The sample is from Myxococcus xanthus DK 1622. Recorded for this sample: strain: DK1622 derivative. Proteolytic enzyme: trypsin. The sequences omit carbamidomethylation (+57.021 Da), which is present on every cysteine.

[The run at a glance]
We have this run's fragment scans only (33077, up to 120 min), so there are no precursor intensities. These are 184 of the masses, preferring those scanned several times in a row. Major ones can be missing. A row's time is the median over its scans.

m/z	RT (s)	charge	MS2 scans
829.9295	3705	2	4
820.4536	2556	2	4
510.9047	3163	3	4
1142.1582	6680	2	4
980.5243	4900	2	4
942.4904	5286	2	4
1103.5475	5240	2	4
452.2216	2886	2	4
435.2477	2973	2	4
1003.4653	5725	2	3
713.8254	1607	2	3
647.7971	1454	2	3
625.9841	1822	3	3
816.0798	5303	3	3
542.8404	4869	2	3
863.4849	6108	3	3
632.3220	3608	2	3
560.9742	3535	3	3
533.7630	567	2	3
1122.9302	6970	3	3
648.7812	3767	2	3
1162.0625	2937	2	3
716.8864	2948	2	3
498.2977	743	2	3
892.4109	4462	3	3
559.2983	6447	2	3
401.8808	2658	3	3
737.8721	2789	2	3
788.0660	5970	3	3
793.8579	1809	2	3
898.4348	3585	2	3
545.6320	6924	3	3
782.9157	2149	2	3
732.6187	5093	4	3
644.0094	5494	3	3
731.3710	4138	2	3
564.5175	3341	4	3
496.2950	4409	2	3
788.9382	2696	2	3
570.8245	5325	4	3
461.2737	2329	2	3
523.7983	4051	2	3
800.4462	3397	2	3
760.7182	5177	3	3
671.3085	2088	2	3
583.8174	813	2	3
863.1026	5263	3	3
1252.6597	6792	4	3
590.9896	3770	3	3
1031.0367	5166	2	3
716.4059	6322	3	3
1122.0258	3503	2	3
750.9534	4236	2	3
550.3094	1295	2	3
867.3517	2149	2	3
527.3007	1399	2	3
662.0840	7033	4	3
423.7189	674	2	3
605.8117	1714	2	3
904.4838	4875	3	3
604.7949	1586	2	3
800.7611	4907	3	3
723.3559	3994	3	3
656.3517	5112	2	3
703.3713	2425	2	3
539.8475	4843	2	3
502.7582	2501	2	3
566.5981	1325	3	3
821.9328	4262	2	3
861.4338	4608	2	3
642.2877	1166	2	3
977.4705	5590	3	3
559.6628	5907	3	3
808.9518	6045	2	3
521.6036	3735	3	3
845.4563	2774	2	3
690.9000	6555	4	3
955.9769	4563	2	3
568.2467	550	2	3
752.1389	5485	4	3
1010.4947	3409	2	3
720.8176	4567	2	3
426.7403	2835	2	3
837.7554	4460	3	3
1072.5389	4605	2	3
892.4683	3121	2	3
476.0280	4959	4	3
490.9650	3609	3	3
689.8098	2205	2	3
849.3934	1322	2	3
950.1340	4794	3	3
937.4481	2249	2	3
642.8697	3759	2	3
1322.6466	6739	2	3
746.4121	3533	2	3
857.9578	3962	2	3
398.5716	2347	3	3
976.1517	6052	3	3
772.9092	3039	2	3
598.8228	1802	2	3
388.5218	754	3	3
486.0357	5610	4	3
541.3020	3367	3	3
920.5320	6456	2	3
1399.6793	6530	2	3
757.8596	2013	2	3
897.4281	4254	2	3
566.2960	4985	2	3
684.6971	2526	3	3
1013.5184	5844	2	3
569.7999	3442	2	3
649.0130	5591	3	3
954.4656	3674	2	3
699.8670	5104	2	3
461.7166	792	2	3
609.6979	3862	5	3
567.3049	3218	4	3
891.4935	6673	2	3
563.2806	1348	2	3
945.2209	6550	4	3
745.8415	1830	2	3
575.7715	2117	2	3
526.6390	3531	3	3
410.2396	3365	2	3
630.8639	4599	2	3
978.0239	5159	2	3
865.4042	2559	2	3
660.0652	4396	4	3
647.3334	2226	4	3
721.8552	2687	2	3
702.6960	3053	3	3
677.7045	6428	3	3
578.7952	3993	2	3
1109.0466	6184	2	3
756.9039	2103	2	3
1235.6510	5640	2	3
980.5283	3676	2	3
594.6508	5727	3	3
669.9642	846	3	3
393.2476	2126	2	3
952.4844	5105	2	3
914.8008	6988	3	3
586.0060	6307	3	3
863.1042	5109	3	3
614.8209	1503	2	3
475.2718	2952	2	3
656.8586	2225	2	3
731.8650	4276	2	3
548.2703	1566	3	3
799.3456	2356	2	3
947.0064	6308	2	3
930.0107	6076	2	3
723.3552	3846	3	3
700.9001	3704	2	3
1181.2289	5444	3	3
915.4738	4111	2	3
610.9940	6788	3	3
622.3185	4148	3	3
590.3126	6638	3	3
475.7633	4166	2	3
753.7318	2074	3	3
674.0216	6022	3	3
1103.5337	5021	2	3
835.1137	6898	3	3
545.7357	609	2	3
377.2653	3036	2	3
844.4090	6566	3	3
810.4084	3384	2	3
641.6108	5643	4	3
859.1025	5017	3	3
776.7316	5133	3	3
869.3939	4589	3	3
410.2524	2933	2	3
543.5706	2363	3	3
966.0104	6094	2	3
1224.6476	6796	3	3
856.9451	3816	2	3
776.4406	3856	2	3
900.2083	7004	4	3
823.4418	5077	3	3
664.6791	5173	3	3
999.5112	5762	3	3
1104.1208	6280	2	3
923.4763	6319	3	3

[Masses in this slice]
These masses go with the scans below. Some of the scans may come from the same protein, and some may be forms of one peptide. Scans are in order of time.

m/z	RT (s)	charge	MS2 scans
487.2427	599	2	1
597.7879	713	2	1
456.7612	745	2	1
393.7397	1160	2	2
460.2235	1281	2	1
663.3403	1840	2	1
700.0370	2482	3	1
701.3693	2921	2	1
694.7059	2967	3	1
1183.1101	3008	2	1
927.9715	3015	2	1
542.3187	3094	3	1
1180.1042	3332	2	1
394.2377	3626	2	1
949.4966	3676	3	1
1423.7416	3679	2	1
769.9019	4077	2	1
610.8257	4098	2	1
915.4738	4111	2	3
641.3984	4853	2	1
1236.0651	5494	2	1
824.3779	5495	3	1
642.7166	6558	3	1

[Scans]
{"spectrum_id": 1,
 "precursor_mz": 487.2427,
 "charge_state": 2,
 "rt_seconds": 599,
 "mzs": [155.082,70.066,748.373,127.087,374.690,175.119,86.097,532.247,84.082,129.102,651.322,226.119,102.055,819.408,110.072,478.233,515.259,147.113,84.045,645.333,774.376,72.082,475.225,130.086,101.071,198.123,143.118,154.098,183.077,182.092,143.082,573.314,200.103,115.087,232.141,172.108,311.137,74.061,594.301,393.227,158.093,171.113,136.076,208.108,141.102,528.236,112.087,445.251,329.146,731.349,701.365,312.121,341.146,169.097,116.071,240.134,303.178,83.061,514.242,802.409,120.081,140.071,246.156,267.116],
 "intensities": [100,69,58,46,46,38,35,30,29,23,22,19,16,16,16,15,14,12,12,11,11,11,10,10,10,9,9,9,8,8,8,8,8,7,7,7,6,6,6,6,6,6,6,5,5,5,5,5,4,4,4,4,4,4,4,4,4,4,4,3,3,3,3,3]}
What each peak is: 175.119: y1 | 303.178: y2 | 594.301: y4 | 651.322: y5 | 748.373: y6 | 374.690: y6^2 | 819.408: y7 | 155.082: b2 | 226.119: b3 | 158.093: y1-NH3 | 731.349: y6-NH3 | 208.108: b3-H2O | 127.087: a2 | 198.123: a3 | 141.102: int PA-CO | 169.097: int PA | 70.066: immonium P | 84.045: immonium Q-NH3 | 101.071: immonium Q | 112.087: immonium R-NH3 | 136.076: immonium Y
Best match: GPAPGYQQR - likely, 75%

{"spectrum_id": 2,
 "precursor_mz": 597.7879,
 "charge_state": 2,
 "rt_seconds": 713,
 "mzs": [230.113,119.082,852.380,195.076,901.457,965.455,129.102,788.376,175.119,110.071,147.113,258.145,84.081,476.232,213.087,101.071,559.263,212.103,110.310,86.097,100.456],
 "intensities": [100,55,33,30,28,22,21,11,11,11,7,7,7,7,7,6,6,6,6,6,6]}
What each peak is: 147.113: y1 | 476.232: y4 | 852.380: y7 | 965.455: y8 | 230.113: b2 | 129.102: y1-H2O | 258.145: y2-H2O | 788.376: y7-CH4SO | 901.457: y8-CH4SO | 212.103: b2-H2O | 213.087: b2-NH3 | 84.081: immonium K-NH3 | 86.097: immonium L/I | 101.071: immonium Q
Best match: TQITQM(+15.99)AEEK - very likely, 90%

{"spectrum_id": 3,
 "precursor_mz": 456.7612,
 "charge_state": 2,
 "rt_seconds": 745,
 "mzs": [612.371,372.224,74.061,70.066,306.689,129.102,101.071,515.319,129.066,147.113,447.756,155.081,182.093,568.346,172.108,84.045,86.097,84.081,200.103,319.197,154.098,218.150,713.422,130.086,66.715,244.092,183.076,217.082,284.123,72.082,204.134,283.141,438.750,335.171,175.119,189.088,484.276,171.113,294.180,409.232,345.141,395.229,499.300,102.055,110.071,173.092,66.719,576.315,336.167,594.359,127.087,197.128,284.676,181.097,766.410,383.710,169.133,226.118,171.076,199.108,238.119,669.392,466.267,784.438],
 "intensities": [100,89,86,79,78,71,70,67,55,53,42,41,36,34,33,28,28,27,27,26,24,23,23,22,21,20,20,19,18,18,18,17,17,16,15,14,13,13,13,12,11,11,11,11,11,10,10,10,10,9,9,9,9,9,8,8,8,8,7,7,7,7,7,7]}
What each peak is: 147.113: y1 | 218.150: y2 | 319.197: y3 | 515.319: y5 | 612.371: y6 | 306.689: y6^2 | 713.422: y7 | 200.103: b2 | 766.410: b8 | 129.102: y1-H2O | 130.086: y1-NH3 | 594.359: y6-H2O | 182.093: b2-H2O | 183.076: b2-NH3 | 283.141: b3-H2O | 284.123: b3-NH3 | 576.315: b6-H2O | 101.071: a1 | 172.108: a2 | 447.756: precursor-H2O^2 | 155.081: int AT-H2O | 169.133: int PV-CO | 171.113: int TP-CO | 173.092: int AT | 181.097: int TP-H2O | 197.128: int PV | 199.108: int TP | 294.180: int PPV | 395.229: int TPPV | 466.267: int PPVTA | 70.066: immonium P | 72.082: immonium V | 74.061: immonium T | 84.045: immonium Q-NH3 | 84.081: immonium K-NH3
Best match: QATPPVTAK - near certain, 99%
Another precursor seems to contribute: GADTPVPAGK (2+, m/z 456.74): 129.066: b2 | 204.134: y2 | 244.092: b3 | 345.141: b4 | 372.224: y4 | 568.346: y6 | 669.392: y7

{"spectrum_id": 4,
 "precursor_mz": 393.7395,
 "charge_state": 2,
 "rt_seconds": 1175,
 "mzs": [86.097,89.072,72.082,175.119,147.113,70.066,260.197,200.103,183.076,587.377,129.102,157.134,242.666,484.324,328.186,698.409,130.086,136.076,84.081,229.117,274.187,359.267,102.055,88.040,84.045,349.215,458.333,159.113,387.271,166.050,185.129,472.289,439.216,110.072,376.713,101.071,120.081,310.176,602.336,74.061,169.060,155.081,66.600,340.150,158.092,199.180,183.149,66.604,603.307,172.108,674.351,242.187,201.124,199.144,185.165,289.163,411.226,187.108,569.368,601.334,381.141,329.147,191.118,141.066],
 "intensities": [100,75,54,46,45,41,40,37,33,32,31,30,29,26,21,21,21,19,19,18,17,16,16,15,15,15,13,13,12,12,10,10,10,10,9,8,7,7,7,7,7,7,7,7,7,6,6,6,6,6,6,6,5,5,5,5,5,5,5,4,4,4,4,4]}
What each peak is: 147.113: y1 | 260.197: y2 | 359.267: y3 | 458.333: y4 | 587.377: y5 | 200.103: b2 | 329.147: b3 | 129.102: y1-H2O | 130.086: y1-NH3 | 242.187: y2-H2O | 569.368: y5-H2O | 698.409: y6-NH3 | 349.215: y6-H2O^2 | 183.076: b2-NH3 | 172.108: a2 | 199.144: int VV | 201.124: int EV-CO | 229.117: int EV | 310.176: int EVV-H2O | 328.186: int EVV | 72.082: immonium V | 84.045: immonium E-H2O | 84.081: immonium K-NH3 | 86.097: immonium L/I | 101.071: immonium Q | 102.055: immonium E
Best match: AQEVVLK - near certain, 99%

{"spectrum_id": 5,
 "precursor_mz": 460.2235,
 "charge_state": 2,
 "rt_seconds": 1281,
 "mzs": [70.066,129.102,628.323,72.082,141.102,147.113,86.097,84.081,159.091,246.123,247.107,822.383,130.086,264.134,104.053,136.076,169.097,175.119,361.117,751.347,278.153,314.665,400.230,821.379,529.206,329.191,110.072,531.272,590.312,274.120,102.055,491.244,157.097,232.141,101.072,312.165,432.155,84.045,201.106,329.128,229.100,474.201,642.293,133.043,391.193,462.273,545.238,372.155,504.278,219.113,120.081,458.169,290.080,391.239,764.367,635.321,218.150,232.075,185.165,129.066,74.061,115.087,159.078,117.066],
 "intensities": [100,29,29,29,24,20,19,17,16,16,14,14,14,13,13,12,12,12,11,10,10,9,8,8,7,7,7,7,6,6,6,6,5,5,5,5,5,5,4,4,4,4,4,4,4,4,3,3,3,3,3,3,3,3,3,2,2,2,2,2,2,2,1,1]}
What each peak is: 175.119: y1 | 232.141: y2 | 329.191: y3 | 400.230: y4 | 531.272: y5 | 628.323: y6 | 314.665: y6^2 | 312.165: y3-NH3 | 274.120: b2-H2O | 372.155: b3-NH3 | 101.072: a1 | 264.134: a2 | 70.066: immonium P | 84.045: immonium Q-NH3 | 104.053: immonium M | 136.076: immonium Y
Best match: QYPMAPGR - very likely, 90%
Another precursor seems to contribute: PACEALMK (2+, m/z 460.22): 147.113: y1 | 169.097: b2 | 278.153: y2 | 329.128: b3 | 391.239: y3 | 458.169: b4 | 462.273: y4 | 529.206: b5 | 642.293: b6 | 751.347: y6 | 822.383: y7

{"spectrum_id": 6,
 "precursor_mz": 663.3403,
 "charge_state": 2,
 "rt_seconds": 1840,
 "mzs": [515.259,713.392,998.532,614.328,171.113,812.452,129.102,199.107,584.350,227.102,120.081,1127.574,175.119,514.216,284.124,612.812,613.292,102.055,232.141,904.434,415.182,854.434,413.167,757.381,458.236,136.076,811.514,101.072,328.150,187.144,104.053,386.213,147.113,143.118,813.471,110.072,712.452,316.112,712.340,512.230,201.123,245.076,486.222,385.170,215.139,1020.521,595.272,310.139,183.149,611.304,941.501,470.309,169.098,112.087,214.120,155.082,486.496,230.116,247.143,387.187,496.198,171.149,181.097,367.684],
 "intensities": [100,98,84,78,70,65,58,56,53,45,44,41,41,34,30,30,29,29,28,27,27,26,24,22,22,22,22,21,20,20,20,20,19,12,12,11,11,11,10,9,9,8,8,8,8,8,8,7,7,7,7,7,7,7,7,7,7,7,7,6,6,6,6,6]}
What each peak is: 175.119: y1 | 232.141: y2 | 458.236: y4 | 515.259: y5 | 614.328: y6 | 713.392: y7 | 812.452: y8 | 941.501: y9 | 998.532: y10 | 1127.574: y11 | 612.812: y12^2 | 199.107: b2 | 328.150: b3 | 385.170: b4 | 514.216: b5 | 613.292: b6 | 712.340: b7 | 181.097: b2-H2O | 310.139: b3-H2O | 496.198: b5-H2O | 595.272: b6-H2O | 171.113: a2 | 486.222: a5 | 155.082: int GP | 227.102: int PE | 284.124: int PEG | 316.112: int EGE | 413.167: int PEGE | 415.182: int EGEV | 611.304: int PEGEVV | 102.055: immonium E | 112.087: immonium R-NH3
Best match: TPEGEVVVGPEGR - near certain, 99%
Another precursor seems to contribute: AAAMQPGDDPVVR (2+, m/z 663.83): 214.120: b3 | 470.309: y4 | 757.381: y7 | 854.434: y8

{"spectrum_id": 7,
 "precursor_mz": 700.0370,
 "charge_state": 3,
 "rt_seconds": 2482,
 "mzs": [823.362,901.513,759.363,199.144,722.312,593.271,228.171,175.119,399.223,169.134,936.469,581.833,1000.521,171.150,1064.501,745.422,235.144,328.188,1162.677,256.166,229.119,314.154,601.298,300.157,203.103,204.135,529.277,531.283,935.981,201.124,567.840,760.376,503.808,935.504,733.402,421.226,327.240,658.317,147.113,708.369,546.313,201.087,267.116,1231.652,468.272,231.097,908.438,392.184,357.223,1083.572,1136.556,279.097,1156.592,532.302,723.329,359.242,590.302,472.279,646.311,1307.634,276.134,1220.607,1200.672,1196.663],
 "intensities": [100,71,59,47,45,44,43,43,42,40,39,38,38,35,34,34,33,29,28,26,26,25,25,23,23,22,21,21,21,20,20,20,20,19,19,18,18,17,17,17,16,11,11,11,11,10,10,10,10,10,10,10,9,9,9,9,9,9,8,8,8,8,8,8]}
What each peak is: 175.119: y1 | 421.226: y3 | 593.271: y5 | 722.312: y6 | 823.362: y7 | 1064.501: y10 | 1220.607: y12 | 1307.634: y13 | 935.981: y18^2 | 228.171: b2 | 327.240: b3 | 468.272: b9^2 | 546.313: b11^2 | 1162.677: b12 | 581.833: b12^2 | 357.223: y3-CH4SO | 529.277: y5-CH4SO | 658.317: y6-CH4SO | 759.363: y7-CH4SO | 1156.592: y12-CH4SO | 328.188: int VEV
Best match: VKVEVVHSGVGAITEGDVM(+15.99)R - near certain, 99%

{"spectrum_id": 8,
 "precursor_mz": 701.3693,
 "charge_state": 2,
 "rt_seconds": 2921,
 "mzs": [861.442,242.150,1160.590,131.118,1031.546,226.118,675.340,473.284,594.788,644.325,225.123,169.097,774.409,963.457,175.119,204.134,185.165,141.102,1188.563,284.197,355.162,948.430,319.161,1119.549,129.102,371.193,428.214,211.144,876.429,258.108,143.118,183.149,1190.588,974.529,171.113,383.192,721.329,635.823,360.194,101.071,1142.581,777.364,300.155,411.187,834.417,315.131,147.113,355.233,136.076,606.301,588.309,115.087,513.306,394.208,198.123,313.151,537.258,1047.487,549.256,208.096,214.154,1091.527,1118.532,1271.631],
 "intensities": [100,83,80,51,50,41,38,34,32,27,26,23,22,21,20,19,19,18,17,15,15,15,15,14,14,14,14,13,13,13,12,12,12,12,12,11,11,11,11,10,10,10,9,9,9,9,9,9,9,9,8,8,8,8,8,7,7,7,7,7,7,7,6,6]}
What each peak is: 175.119: y1 | 473.284: y4 | 588.309: y5 | 675.340: y6 | 774.409: y7 | 861.442: y8 | 974.529: y9 | 1031.546: y10 | 1160.590: y11 | 242.150: b2 | 371.193: b3 | 428.214: b4 | 1142.581: y11-H2O | 1271.631: y12-NH3 | 635.823: y12-H2O^2 | 225.123: b2-NH3 | 411.187: b4-NH3 | 214.154: a2 | 143.118: int GI-CO | 171.113: int GI | 258.108: int QE | 300.155: int EGI | 315.131: int QEG | 101.071: immonium Q
Best match: LQEGISVSDLGQR - near certain, 99%

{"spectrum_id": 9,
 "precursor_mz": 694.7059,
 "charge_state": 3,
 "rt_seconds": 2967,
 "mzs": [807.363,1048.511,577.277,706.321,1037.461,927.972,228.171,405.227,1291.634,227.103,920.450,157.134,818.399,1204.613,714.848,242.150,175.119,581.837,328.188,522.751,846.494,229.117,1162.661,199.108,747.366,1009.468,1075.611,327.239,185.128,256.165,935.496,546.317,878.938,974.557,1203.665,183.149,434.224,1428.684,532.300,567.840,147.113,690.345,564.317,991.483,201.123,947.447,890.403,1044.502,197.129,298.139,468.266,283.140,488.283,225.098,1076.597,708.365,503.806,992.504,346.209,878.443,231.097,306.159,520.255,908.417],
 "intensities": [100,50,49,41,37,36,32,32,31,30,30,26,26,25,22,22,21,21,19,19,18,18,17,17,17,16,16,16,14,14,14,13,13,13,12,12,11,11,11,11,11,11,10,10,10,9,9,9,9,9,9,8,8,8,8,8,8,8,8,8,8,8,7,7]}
Compared with scan 7, this peptide measures about 15.99 Da lighter. Shared peaks include scan 7's b2, b3, b9^2, b11^2, b12, b12^2 and y1. Moved by the same mass: scan 7's y3 to 405.227, y5 to 577.277, y6 to 706.321, y7 to 807.363, y10 to 1048.511.
What each peak is: 175.119: y1 | 306.159: y2 | 405.227: y3 | 520.255: y4 | 577.277: y5 | 706.321: y6 | 807.363: y7 | 920.450: y8 | 991.483: y9 | 1048.511: y10 | 1204.613: y12 | 1291.634: y13 | 1428.684: y14 | 714.848: y14^2 | 878.443: y17^2 | 927.972: y18^2 | 228.171: b2 | 327.239: b3 | 468.266: b9^2 | 546.317: b11^2 | 1162.661: b12 | 581.837: b12^2 | 201.123: int VE-CO | 225.098: int HS | 229.117: int VE | 231.097: int TE | 328.188: int VEV | 878.938: y17^2 isotope
Best match: VKVEVVHSGVGAITEGDVMR - near certain, 99%
Another precursor seems to contribute: ALGATQVTLVTGEK (2+, m/z 694.39): 147.113: y1 | 185.128: b2 | 242.150: b3 | 434.224: y4 | 846.494: y8 | 974.557: y9 | 1203.665: y12

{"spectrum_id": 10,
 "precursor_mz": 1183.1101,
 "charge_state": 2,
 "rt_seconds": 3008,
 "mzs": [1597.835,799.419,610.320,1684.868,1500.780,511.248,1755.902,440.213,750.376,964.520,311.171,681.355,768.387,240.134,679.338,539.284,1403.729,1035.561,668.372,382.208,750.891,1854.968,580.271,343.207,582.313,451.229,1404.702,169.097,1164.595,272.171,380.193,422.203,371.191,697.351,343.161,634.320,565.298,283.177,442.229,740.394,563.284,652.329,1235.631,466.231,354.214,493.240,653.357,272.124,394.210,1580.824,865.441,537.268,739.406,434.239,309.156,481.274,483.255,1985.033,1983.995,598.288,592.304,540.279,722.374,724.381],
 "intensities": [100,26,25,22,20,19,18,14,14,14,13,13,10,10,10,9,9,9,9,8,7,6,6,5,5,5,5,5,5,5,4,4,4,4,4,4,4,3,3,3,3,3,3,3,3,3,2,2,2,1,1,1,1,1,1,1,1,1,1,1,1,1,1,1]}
What each peak is: 272.171: y2 | 343.207: y3 | 668.372: y6 | 739.406: y7 | 964.520: y9 | 1035.561: y10 | 1164.595: y11 | 1235.631: y12 | 1403.729: y14 | 1500.780: y15 | 750.891: y15^2 | 1597.835: y16 | 799.419: y16^2 | 1684.868: y17 | 1755.902: y18 | 1854.968: y19 | 1983.995: y20 | 169.097: b2 | 240.134: b3 | 311.171: b4 | 382.208: b5 | 511.248: b6 | 610.320: b7 | 681.355: b8 | 768.387: b9 | 865.441: b10 | 722.374: y7-NH3 | 1580.824: y16-NH3 | 493.240: b6-H2O | 592.304: b7-H2O | 750.376: b9-H2O | 283.177: a4 | 354.214: a5 | 483.255: a6 | 653.357: a8 | 740.394: a9 | 272.124: int AAE | 343.161: int AAAE | 371.191: int AAEV | 394.210: int PQAP | 434.239: int PPPAA | 440.213: int PAAAE | 466.231: int PPAAE | 537.268: int PPAAEA | 539.284: int PAAAEV | 563.284: int PPPAAE
Best match: APAAAEVASPPPAAEAPQAPVEAPR - near certain, 99%

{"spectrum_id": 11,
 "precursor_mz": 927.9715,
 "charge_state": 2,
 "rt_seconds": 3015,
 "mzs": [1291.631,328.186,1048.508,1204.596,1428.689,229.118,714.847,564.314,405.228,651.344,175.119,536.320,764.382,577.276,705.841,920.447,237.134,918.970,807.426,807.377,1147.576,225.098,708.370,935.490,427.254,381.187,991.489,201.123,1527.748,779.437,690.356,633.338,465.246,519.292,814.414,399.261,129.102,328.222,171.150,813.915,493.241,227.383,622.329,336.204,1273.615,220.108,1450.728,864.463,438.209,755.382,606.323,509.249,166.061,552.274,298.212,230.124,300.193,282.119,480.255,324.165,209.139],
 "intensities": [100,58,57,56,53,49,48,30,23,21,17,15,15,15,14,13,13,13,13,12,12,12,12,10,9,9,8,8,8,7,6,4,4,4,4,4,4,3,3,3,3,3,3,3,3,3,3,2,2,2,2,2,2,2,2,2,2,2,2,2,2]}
Compared with scan 9, this peptide measures about 227.17 Da lighter. The peaks in common include that scan's y5, y8, y9, y10, y12, y13, y14 and y14^2. Moved by the same mass: scan 9's b12 to 935.490 (b10 here).
What each peak is: 175.119: y1 | 405.228: y3 | 577.276: y5 | 920.447: y8 | 991.489: y9 | 1048.508: y10 | 1147.576: y11 | 1204.596: y12 | 1291.631: y13 | 1428.689: y14 | 714.847: y14^2 | 1527.748: y15 | 764.382: y15^2 | 813.915: y16^2 | 229.118: b2 | 328.186: b3 | 427.254: b4 | 564.314: b5 | 651.344: b6 | 708.370: b7 | 864.463: b9 | 935.490: b10 | 1450.728: b15 | 1273.615: y13-H2O | 705.841: y14-H2O^2 | 755.382: y15-H2O^2 | 633.338: b6-H2O | 690.356: b7-H2O | 201.123: a2 | 300.193: a3 | 399.261: a4 | 536.320: a5 | 918.970: precursor-H2O^2 | 209.139: int VH-CO | 225.098: int HS | 237.134: int VH | 282.119: int HSG | 324.165: int VHS | 336.204: int VVH | 381.187: int VHSG | 465.246: int EVVH | 230.124: b2 isotope | 814.414: y16^2 isotope
Best match: VEVVHSGVGAITEGDVMR - near certain, 99%

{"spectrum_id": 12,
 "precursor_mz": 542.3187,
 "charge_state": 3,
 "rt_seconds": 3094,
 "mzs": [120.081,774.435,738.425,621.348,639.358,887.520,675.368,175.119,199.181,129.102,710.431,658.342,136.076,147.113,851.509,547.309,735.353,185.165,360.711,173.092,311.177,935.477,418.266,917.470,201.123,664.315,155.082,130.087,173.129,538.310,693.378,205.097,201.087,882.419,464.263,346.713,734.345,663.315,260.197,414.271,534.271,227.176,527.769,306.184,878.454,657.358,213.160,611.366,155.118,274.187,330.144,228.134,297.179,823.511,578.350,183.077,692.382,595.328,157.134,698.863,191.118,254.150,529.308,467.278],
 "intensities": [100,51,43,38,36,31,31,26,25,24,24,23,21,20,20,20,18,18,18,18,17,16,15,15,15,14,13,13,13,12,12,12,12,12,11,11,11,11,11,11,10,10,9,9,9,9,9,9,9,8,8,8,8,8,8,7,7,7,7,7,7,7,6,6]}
What each peak is: 147.113: y1 | 260.197: y2 | 418.266: y4 | 547.309: y5 | 675.368: y6 | 774.435: y7 | 887.520: y8 | 538.310: b6 | 639.358: b7 | 738.425: b8 | 851.509: b9 | 129.102: y1-H2O | 130.087: y1-NH3 | 201.123: y4-NH3^2 | 657.358: y6-H2O | 658.342: y6-NH3 | 621.348: b7-H2O | 311.177: b7-H2O^2 | 360.711: b8-H2O^2 | 611.366: a7 | 710.431: a8 | 823.511: a9 | 155.082: int GP | 173.092: int AT | 185.165: int VL-CO | 213.160: int VL | 228.134: int VQ | 254.150: int GPV
Best match: GRGPVATVLVQEGTLK - near certain, 99%

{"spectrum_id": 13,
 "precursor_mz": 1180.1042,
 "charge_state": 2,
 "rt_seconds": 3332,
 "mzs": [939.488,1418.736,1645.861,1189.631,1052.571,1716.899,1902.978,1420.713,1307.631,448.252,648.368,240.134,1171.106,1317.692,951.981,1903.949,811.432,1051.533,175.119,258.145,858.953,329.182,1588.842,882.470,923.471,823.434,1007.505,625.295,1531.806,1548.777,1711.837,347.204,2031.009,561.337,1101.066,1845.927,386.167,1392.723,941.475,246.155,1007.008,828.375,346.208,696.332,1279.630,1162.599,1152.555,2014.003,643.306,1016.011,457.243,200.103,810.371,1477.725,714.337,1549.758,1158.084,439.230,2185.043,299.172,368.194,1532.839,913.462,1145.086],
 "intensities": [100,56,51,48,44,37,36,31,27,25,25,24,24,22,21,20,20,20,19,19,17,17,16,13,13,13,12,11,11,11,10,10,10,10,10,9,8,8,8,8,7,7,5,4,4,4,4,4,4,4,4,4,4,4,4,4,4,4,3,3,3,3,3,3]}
What each peak is: 175.119: y1 | 246.155: y2 | 347.204: y3 | 448.252: y4 | 561.337: y5 | 648.368: y6 | 811.432: y7 | 882.470: y8 | 939.488: y9 | 1052.571: y10 | 1189.631: y11 | 1317.692: y12 | 1418.736: y13 | 1531.806: y14 | 1588.842: y15 | 1645.861: y16 | 823.434: y16^2 | 1716.899: y17 | 858.953: y17^2 | 1845.927: y18 | 923.471: y18^2 | 1902.978: y19 | 951.981: y19^2 | 2031.009: y20 | 1016.011: y20^2 | 1051.533: y21^2 | 1101.066: y22^2 | 258.145: b3 | 329.182: b4 | 457.243: b5 | 643.306: b7 | 714.337: b8 | 828.375: b10 | 941.475: b11 | 1307.631: b14 | 1420.713: b15 | 1477.725: b16 | 1548.777: b17 | 1711.837: b18 | 1007.008: b21^2 | 2014.003: y20-NH3 | 1007.505: y20-NH3^2 | 240.134: b3-H2O | 439.230: b5-H2O | 625.295: b7-H2O | 696.332: b8-H2O | 810.371: b10-H2O | 1152.555: b13-H2O | 1279.630: a14 | 1392.723: a15 | 1171.106: precursor-H2O^2 | 200.103: int AQ | 299.172: int VAQ | 386.167: int AQGE
Best match: ASVAQGEAGGITQHIGAYSITTAR - near certain, 99%

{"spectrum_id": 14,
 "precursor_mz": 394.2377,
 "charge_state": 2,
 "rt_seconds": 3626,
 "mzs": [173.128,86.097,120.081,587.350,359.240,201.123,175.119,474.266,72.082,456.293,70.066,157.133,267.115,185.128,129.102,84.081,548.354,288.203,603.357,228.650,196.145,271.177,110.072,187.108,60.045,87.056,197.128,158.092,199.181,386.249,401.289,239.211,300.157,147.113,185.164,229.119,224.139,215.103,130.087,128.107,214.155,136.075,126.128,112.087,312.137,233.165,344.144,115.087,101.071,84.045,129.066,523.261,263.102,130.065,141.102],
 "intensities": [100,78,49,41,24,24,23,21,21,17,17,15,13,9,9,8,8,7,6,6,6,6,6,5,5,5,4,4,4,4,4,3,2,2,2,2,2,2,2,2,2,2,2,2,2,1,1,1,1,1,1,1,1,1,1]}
What each peak is: 175.119: y1 | 288.203: y2 | 359.240: y3 | 474.266: y4 | 587.350: y5 | 201.123: b2 | 158.092: y1-NH3 | 271.177: y2-NH3 | 60.045: a1 | 173.128: a2 | 157.133: int AI-CO | 185.128: int AI | 229.119: int LD | 300.157: int LDA | 86.097: immonium L/I | 112.087: immonium R-NH3
Best match: SLLDAIR - toss-up, 60%; else SILDALR - long shot, 25%; else SLLDALR - long shot, 10%

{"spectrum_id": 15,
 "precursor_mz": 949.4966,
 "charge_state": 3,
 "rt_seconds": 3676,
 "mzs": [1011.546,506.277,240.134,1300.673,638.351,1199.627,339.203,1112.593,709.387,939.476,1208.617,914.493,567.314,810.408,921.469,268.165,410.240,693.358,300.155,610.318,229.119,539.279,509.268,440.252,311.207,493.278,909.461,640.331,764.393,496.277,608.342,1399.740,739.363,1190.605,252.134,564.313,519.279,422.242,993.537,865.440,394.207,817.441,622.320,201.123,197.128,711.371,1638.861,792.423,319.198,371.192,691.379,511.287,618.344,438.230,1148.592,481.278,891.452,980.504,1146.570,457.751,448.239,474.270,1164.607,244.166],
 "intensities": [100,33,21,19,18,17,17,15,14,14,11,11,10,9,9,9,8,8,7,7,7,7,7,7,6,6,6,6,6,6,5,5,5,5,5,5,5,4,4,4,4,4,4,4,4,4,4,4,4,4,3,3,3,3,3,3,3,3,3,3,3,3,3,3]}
What each peak is: 319.198: y3 | 448.239: y4 | 519.279: y5 | 618.344: y6 | 817.441: y8 | 914.493: y9 | 457.751: y9^2 | 1011.546: y10 | 506.277: y10^2 | 1112.593: y11 | 1199.627: y12 | 1300.673: y13 | 1399.740: y14 | 1638.861: y17 | 229.119: b2 | 300.155: b3 | 496.277: b5 | 567.314: b6 | 638.351: b7 | 709.387: b8 | 939.476: b10 | 1208.617: b13 | 993.537: y10-H2O | 691.379: b8-H2O | 792.423: b9-H2O | 921.469: b10-H2O | 1190.605: b13-H2O | 201.123: a2 | 197.128: int PV | 240.134: int APA | 268.165: int APV | 339.203: int APVA | 371.192: int VAEA | 394.207: int PPAQ | 410.240: int PVAAA | 440.252: int PAAVT | 493.278: int PPAQV | 509.268: int PTAPAA | 511.287: int PVAAAT | 564.313: int PPAQVA
Best match: VEAPVAAATEPTAPAAVTSTPPAQVAEATK - near certain, 99%

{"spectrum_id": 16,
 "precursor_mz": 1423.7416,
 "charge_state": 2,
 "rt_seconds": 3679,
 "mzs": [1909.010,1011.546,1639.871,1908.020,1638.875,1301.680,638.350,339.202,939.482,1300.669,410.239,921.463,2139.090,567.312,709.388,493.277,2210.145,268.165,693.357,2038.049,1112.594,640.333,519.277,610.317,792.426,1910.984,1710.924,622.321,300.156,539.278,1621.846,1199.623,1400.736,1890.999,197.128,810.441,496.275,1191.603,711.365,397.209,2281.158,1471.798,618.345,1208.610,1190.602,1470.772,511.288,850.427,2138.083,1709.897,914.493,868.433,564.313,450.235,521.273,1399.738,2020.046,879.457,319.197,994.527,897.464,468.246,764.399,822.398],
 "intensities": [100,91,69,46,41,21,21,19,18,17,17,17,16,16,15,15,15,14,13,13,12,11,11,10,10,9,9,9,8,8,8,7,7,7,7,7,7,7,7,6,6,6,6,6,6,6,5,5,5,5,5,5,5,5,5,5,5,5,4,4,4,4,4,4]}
Same neutral mass as scan 15, at another charge and at about the same time. Recurring here: scan 15's y6, y9, y10, y11, y12, y13, y14 and y17.
What each peak is: 319.197: y3 | 519.277: y5 | 618.345: y6 | 914.493: y9 | 1011.546: y10 | 1112.594: y11 | 1199.623: y12 | 1300.669: y13 | 1399.738: y14 | 1470.772: y15 | 1638.875: y17 | 1709.897: y18 | 1908.020: y20 | 2138.083: y22 | 300.156: b3 | 397.209: b4 | 496.275: b5 | 567.312: b6 | 638.350: b7 | 709.388: b8 | 810.441: b9 | 939.482: b10 | 1208.610: b13 | 897.464: y9-NH3 | 994.527: y10-NH3 | 1621.846: y17-NH3 | 1890.999: y20-NH3 | 2020.046: y21-NH3 | 792.426: b9-H2O | 921.463: b10-H2O | 1190.602: b13-H2O | 197.128: int PV | 268.165: int APV | 339.202: int APVA | 410.239: int PVAAA | 493.277: int PPAQV | 511.288: int PVAAAT | 564.313: int PPAQVA | 1191.603: b13-H2O isotope | 1301.680: y13 isotope | 1400.736: y14 isotope | 1639.871: y17 isotope | 1909.010: y20 isotope
Best match: VEAPVAAATEPTAPAAVTSTPPAQVAEATK - near certain, 99%

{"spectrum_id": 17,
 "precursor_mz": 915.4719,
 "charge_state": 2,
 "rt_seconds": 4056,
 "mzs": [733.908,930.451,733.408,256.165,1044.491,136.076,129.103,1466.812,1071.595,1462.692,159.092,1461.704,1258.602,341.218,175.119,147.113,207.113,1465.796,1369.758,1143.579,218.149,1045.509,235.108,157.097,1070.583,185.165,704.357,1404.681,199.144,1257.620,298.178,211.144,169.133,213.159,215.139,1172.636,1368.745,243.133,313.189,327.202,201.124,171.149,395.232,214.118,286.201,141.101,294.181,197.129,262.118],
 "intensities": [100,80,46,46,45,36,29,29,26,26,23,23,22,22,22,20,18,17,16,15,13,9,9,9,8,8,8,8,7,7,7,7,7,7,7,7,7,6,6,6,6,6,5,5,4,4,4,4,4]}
What each peak is: 147.113: y1 | 218.149: y2 | 704.357: y8 | 930.451: y10 | 1044.491: y11 | 1143.579: y12 | 1257.620: y13 | 1404.681: y14 | 1461.704: y15 | 157.097: b2 | 256.165: b3 | 201.124: y2-NH3 | 129.103: a2 | 214.118: int AAA
Best match: GVVLGFNVNPESGAEAAAK - near certain, 99%

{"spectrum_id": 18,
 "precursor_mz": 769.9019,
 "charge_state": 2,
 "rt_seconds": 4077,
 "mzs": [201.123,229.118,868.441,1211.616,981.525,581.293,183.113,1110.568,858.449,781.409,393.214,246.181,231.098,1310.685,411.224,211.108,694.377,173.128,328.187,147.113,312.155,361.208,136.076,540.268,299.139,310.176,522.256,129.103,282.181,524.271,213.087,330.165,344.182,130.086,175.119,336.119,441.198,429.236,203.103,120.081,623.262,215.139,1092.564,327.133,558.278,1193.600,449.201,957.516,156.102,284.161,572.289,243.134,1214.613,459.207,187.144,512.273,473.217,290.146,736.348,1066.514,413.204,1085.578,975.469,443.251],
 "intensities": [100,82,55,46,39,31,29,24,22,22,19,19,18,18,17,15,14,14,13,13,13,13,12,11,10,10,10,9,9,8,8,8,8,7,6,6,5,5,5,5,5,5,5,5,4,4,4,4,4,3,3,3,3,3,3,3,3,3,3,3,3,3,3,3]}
What each peak is: 147.113: y1 | 246.181: y2 | 361.208: y3 | 524.271: y4 | 581.293: y5 | 694.377: y6 | 781.409: y7 | 868.441: y8 | 981.525: y9 | 1110.568: y10 | 1211.616: y11 | 1310.685: y12 | 229.118: b2 | 328.187: b3 | 429.236: b4 | 558.278: b5 | 129.103: y1-H2O | 130.086: y1-NH3 | 344.182: y3-NH3 | 1092.564: y10-H2O | 1193.600: y11-H2O | 211.108: b2-H2O | 310.176: b3-H2O | 411.224: b4-H2O | 540.268: b5-H2O | 201.123: a2 | 203.103: int TE-CO | 213.087: int TE-H2O | 215.139: int EL-CO | 231.098: int TE | 243.134: int EL | 312.155: int VTE-H2O | 330.165: int VTE | 336.119: int GYD | 443.251: int VTEL | 449.201: int LGYD | 136.076: immonium Y
Best match: EVVTELSSLGYDVK - near certain, 99%
Another precursor seems to contribute: YYEQVPLNLMDR (2+, m/z 770.88): 175.119: y1 | 290.146: y2 | 327.133: b2 | 858.449: y7 | 957.516: y8 | 1085.578: y9 | 1214.613: y10

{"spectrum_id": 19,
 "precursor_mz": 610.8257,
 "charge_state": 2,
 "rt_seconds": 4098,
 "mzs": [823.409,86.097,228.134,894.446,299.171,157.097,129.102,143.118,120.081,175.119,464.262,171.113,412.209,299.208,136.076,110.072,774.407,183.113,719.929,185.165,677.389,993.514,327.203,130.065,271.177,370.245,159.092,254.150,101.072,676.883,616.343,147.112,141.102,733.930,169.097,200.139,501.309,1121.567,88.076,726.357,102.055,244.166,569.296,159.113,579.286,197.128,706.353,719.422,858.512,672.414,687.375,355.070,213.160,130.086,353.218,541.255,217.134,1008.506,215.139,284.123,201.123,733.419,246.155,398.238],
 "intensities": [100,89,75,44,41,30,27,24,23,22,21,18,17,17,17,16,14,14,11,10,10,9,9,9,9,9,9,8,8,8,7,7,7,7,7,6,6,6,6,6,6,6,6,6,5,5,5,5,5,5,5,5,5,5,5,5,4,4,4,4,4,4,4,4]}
What each peak is: 175.119: y1 | 246.155: y2 | 464.262: y4 | 579.286: y5 | 726.357: y6 | 823.409: y7 | 412.209: y7^2 | 894.446: y8 | 993.514: y9 | 1121.567: y11 | 157.097: b2 | 228.134: b3 | 327.203: b4 | 398.238: b5 | 129.102: a2 | 200.139: a3 | 299.208: a4 | 370.245: a5 | 141.102: int AP-CO | 143.118: int AV-CO | 169.097: int AP | 171.113: int AV | 299.171: int GAVA | 120.081: immonium F
Best match: VGAVAPFDAFAR - near certain, 99%

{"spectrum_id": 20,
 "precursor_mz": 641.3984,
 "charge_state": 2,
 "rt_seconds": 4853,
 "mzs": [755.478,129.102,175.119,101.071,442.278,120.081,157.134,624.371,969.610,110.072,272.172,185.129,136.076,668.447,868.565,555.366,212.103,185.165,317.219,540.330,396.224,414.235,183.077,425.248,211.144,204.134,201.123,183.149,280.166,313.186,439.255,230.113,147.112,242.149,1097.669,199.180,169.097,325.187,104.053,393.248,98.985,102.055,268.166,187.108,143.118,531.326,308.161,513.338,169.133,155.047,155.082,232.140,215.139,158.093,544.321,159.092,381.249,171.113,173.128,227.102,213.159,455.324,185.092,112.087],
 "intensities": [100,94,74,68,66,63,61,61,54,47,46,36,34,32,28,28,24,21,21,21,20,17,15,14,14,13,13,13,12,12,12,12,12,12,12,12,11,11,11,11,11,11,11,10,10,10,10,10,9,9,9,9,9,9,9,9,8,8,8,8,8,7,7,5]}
What each peak is: 175.119: y1 | 442.278: y4 | 555.366: y5 | 668.447: y6 | 755.478: y7 | 868.565: y8 | 969.610: y9 | 1097.669: y10 | 185.129: b2 | 313.186: b3 | 414.235: b4 | 158.093: y1-NH3 | 425.248: y4-NH3 | 540.330: y10-H2O^2 | 396.224: b4-H2O | 157.134: a2 | 143.118: int AV-CO | 169.097: int PA | 171.113: int AV | 173.128: int LS-CO | 183.149: int LP-CO | 201.123: int LS | 211.144: int LP | 212.103: int QT-H2O | 215.139: int TL | 230.113: int QT | 242.149: int LQ | 268.166: int PAV | 381.249: int LPAV | 101.071: immonium Q | 112.087: immonium R-NH3
Best match: ALQTLSLLPAVR - near certain, 99%

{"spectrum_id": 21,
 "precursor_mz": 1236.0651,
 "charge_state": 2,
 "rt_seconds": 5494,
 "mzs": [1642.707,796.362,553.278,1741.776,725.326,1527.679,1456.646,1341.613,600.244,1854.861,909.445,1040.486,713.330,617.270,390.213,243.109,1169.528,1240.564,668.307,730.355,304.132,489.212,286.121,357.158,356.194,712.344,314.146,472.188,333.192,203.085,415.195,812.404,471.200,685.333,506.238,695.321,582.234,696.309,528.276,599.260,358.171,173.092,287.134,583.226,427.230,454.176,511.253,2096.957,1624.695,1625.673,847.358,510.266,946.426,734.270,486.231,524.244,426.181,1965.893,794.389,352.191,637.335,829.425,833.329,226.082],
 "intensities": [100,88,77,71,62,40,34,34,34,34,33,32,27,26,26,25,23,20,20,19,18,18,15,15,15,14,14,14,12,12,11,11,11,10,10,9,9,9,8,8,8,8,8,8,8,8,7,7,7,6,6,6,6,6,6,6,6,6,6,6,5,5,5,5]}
What each peak is: 333.192: y2 | 390.213: y3 | 553.278: y4 | 668.307: y5 | 725.326: y6 | 796.362: y7 | 909.445: y8 | 1040.486: y9 | 1169.528: y10 | 1240.564: y11 | 1341.613: y12 | 1456.646: y13 | 1527.679: y14 | 1642.707: y15 | 1741.776: y16 | 1854.861: y17 | 2096.957: y19 | 203.085: b2 | 304.132: b3 | 489.212: b5 | 617.270: b6 | 730.355: b7 | 829.425: b8 | 1624.695: y15-H2O | 1625.673: y15-NH3 | 1965.893: y18-NH3 | 286.121: b3-H2O | 357.158: b4-H2O | 471.200: b5-H2O | 472.188: b5-NH3 | 599.260: b6-H2O | 600.244: b6-NH3 | 712.344: b7-H2O | 713.330: b7-NH3 | 812.404: b8-NH3 | 173.092: int AT | 243.109: int NQ | 287.134: int TAN | 314.146: int ANQ | 356.194: int NQL | 358.171: int ATAN | 415.195: int TANQ | 427.230: int ANQL
Best match: MATANQLVDADTAEMIAGDYGWK - near certain, 99%

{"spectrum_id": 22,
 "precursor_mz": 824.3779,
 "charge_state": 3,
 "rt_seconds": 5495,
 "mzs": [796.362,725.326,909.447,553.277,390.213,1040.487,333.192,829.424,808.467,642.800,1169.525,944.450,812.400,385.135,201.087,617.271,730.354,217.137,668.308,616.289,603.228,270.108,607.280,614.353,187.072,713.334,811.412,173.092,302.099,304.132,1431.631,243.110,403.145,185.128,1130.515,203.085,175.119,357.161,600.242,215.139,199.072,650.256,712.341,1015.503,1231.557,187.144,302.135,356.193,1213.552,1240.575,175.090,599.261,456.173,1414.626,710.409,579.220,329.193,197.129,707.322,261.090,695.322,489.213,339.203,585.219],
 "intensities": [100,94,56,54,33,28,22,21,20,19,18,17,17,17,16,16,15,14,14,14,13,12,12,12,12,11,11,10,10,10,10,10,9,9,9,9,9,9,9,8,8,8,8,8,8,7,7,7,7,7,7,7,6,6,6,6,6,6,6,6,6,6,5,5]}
Same neutral mass as scan 21, in a different charge state and at about the same time. Shared peaks include that scan's y4, y5, y6, y7, y8, y9, y10 and y11.
What each peak is: 333.192: y2 | 390.213: y3 | 553.277: y4 | 668.308: y5 | 725.326: y6 | 796.362: y7 | 909.447: y8 | 1040.487: y9 | 1169.525: y10 | 1240.575: y11 | 203.085: b2 | 304.132: b3 | 489.213: b5 | 617.271: b6 | 730.354: b7 | 829.424: b8 | 944.450: b9 | 1130.515: b11 | 1231.557: b12 | 1431.631: b14 | 707.322: y6-H2O | 357.161: b4-H2O | 599.261: b6-H2O | 600.242: b6-NH3 | 712.341: b7-H2O | 713.334: b7-NH3 | 811.412: b8-H2O | 812.400: b8-NH3 | 1213.552: b12-H2O | 1414.626: b14-NH3 | 175.090: a2 | 173.092: int AT | 185.128: int IA | 187.072: int DA | 201.087: int AE | 243.110: int NQ | 261.090: int EM | 302.099: int DAD | 302.135: int TAE | 356.193: int NQL | 403.145: int DADT
Best match: MATANQLVDADTAEMIAGDYGWK - near certain, 99%

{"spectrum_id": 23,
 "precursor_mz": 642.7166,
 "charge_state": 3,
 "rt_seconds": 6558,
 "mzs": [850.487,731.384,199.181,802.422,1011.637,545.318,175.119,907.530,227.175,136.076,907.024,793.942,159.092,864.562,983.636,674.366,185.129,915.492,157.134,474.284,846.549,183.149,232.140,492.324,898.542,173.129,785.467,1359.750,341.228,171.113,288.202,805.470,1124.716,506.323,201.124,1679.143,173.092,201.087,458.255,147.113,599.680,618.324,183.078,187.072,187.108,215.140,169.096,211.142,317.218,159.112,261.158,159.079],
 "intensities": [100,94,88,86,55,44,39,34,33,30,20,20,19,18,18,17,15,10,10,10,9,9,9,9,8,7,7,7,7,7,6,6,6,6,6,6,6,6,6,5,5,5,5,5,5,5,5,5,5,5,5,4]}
What each peak is: 175.119: y1 | 288.202: y2 | 474.284: y3 | 545.318: y4 | 674.366: y5 | 731.384: y6 | 802.422: y7 | 915.492: y8 | 458.255: y8^2 | 1359.750: y12 | 793.942: y14^2 | 850.487: y15^2 | 907.024: y16^2 | 227.175: b2 | 864.562: b8 | 1011.637: b9 | 506.323: b9^2 | 1124.716: b10 | 846.549: b8-H2O | 199.181: a2 | 983.636: a9 | 157.134: int LA-CO | 173.092: int EA-CO | 173.129: int LS-CO | 183.078: int EA-H2O | 183.149: int PL-CO | 185.129: int LA | 187.072: int GE | 201.087: int EA | 201.124: int LS | 211.142: int PL | 261.158: int FL | 341.228: int LAR | 159.092: immonium W | 907.530: y16^2 isotope
Best match: ILLARPLSFLAGEAWLR - near certain, 99%

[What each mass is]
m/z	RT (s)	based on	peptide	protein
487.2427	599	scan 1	GPAPGYQQR (uncertain)	infB, if the peptide is right
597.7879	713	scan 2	TQITQM(+15.99)AEEK	infB
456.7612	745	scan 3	QATPPVTAK	infB
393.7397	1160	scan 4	AQEVVLK	infB
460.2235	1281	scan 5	QYPMAPGR	infB
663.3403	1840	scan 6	TPEGEVVVGPEGR	Flagellar motor protein (Q1D412)
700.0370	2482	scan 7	VKVEVVHSGVGAITEGDVM(+15.99)R	infB
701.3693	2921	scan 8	LQEGISVSDLGQR	infB
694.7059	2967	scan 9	VKVEVVHSGVGAITEGDVMR	infB
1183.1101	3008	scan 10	APAAAEVASPPPAAEAPQAPVEAPR	infB
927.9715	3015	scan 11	VEVVHSGVGAITEGDVMR	infB
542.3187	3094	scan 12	GRGPVATVLVQEGTLK	infB
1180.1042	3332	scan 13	ASVAQGEAGGITQHIGAYSITTAR	infB
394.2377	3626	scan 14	SLLDAIR (I or L uncertain)	infB
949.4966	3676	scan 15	VEAPVAAATEPTAPAAVTSTPPAQVAEATK	infB
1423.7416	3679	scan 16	VEAPVAAATEPTAPAAVTSTPPAQVAEATK	infB
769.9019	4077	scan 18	EVVTELSSLGYDVK	infB
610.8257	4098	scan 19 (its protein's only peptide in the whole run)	VGAVAPFDAFAR	Phosphate/phosphite/phosphonate ABC transporter substrate-binding protein (Q1D3P5) (rests on one peptide)
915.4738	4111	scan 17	GVVLGFNVNPESGAEAAAK	infB
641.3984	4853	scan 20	ALQTLSLLPAVR	Flagellar motor protein (Q1D412)
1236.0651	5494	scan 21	MATANQLVDADTAEMIAGDYGWK	infB
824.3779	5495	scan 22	MATANQLVDADTAEMIAGDYGWK	infB
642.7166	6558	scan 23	ILLARPLSFLAGEAWLR	Flagellar motor protein (Q1D412)

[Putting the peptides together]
- Scans 2, 3, 4, 5, 7, 8, 9, 10, 11, 12, 13, 14, 15, 16, 17, 18, 21 and 22: 15 peptides of Translation initiation factor IF-2 (infB, Q1DAM6). These scans cover residues 24-37, 63-71, 142-196, 398-405, 480-489, 494-506, 524-546, 587-593, 595-618, 758-773, 898-917 and 923-948 of its 1072 residues. Scan 1 may belong here too.
- Scans 6, 20 and 23: 3 peptides of Flagellar motor protein (MXAN_4440, Q1D412). These scans cover residues 277-289, 554-570 and 1079-1090 of its 1198 residues.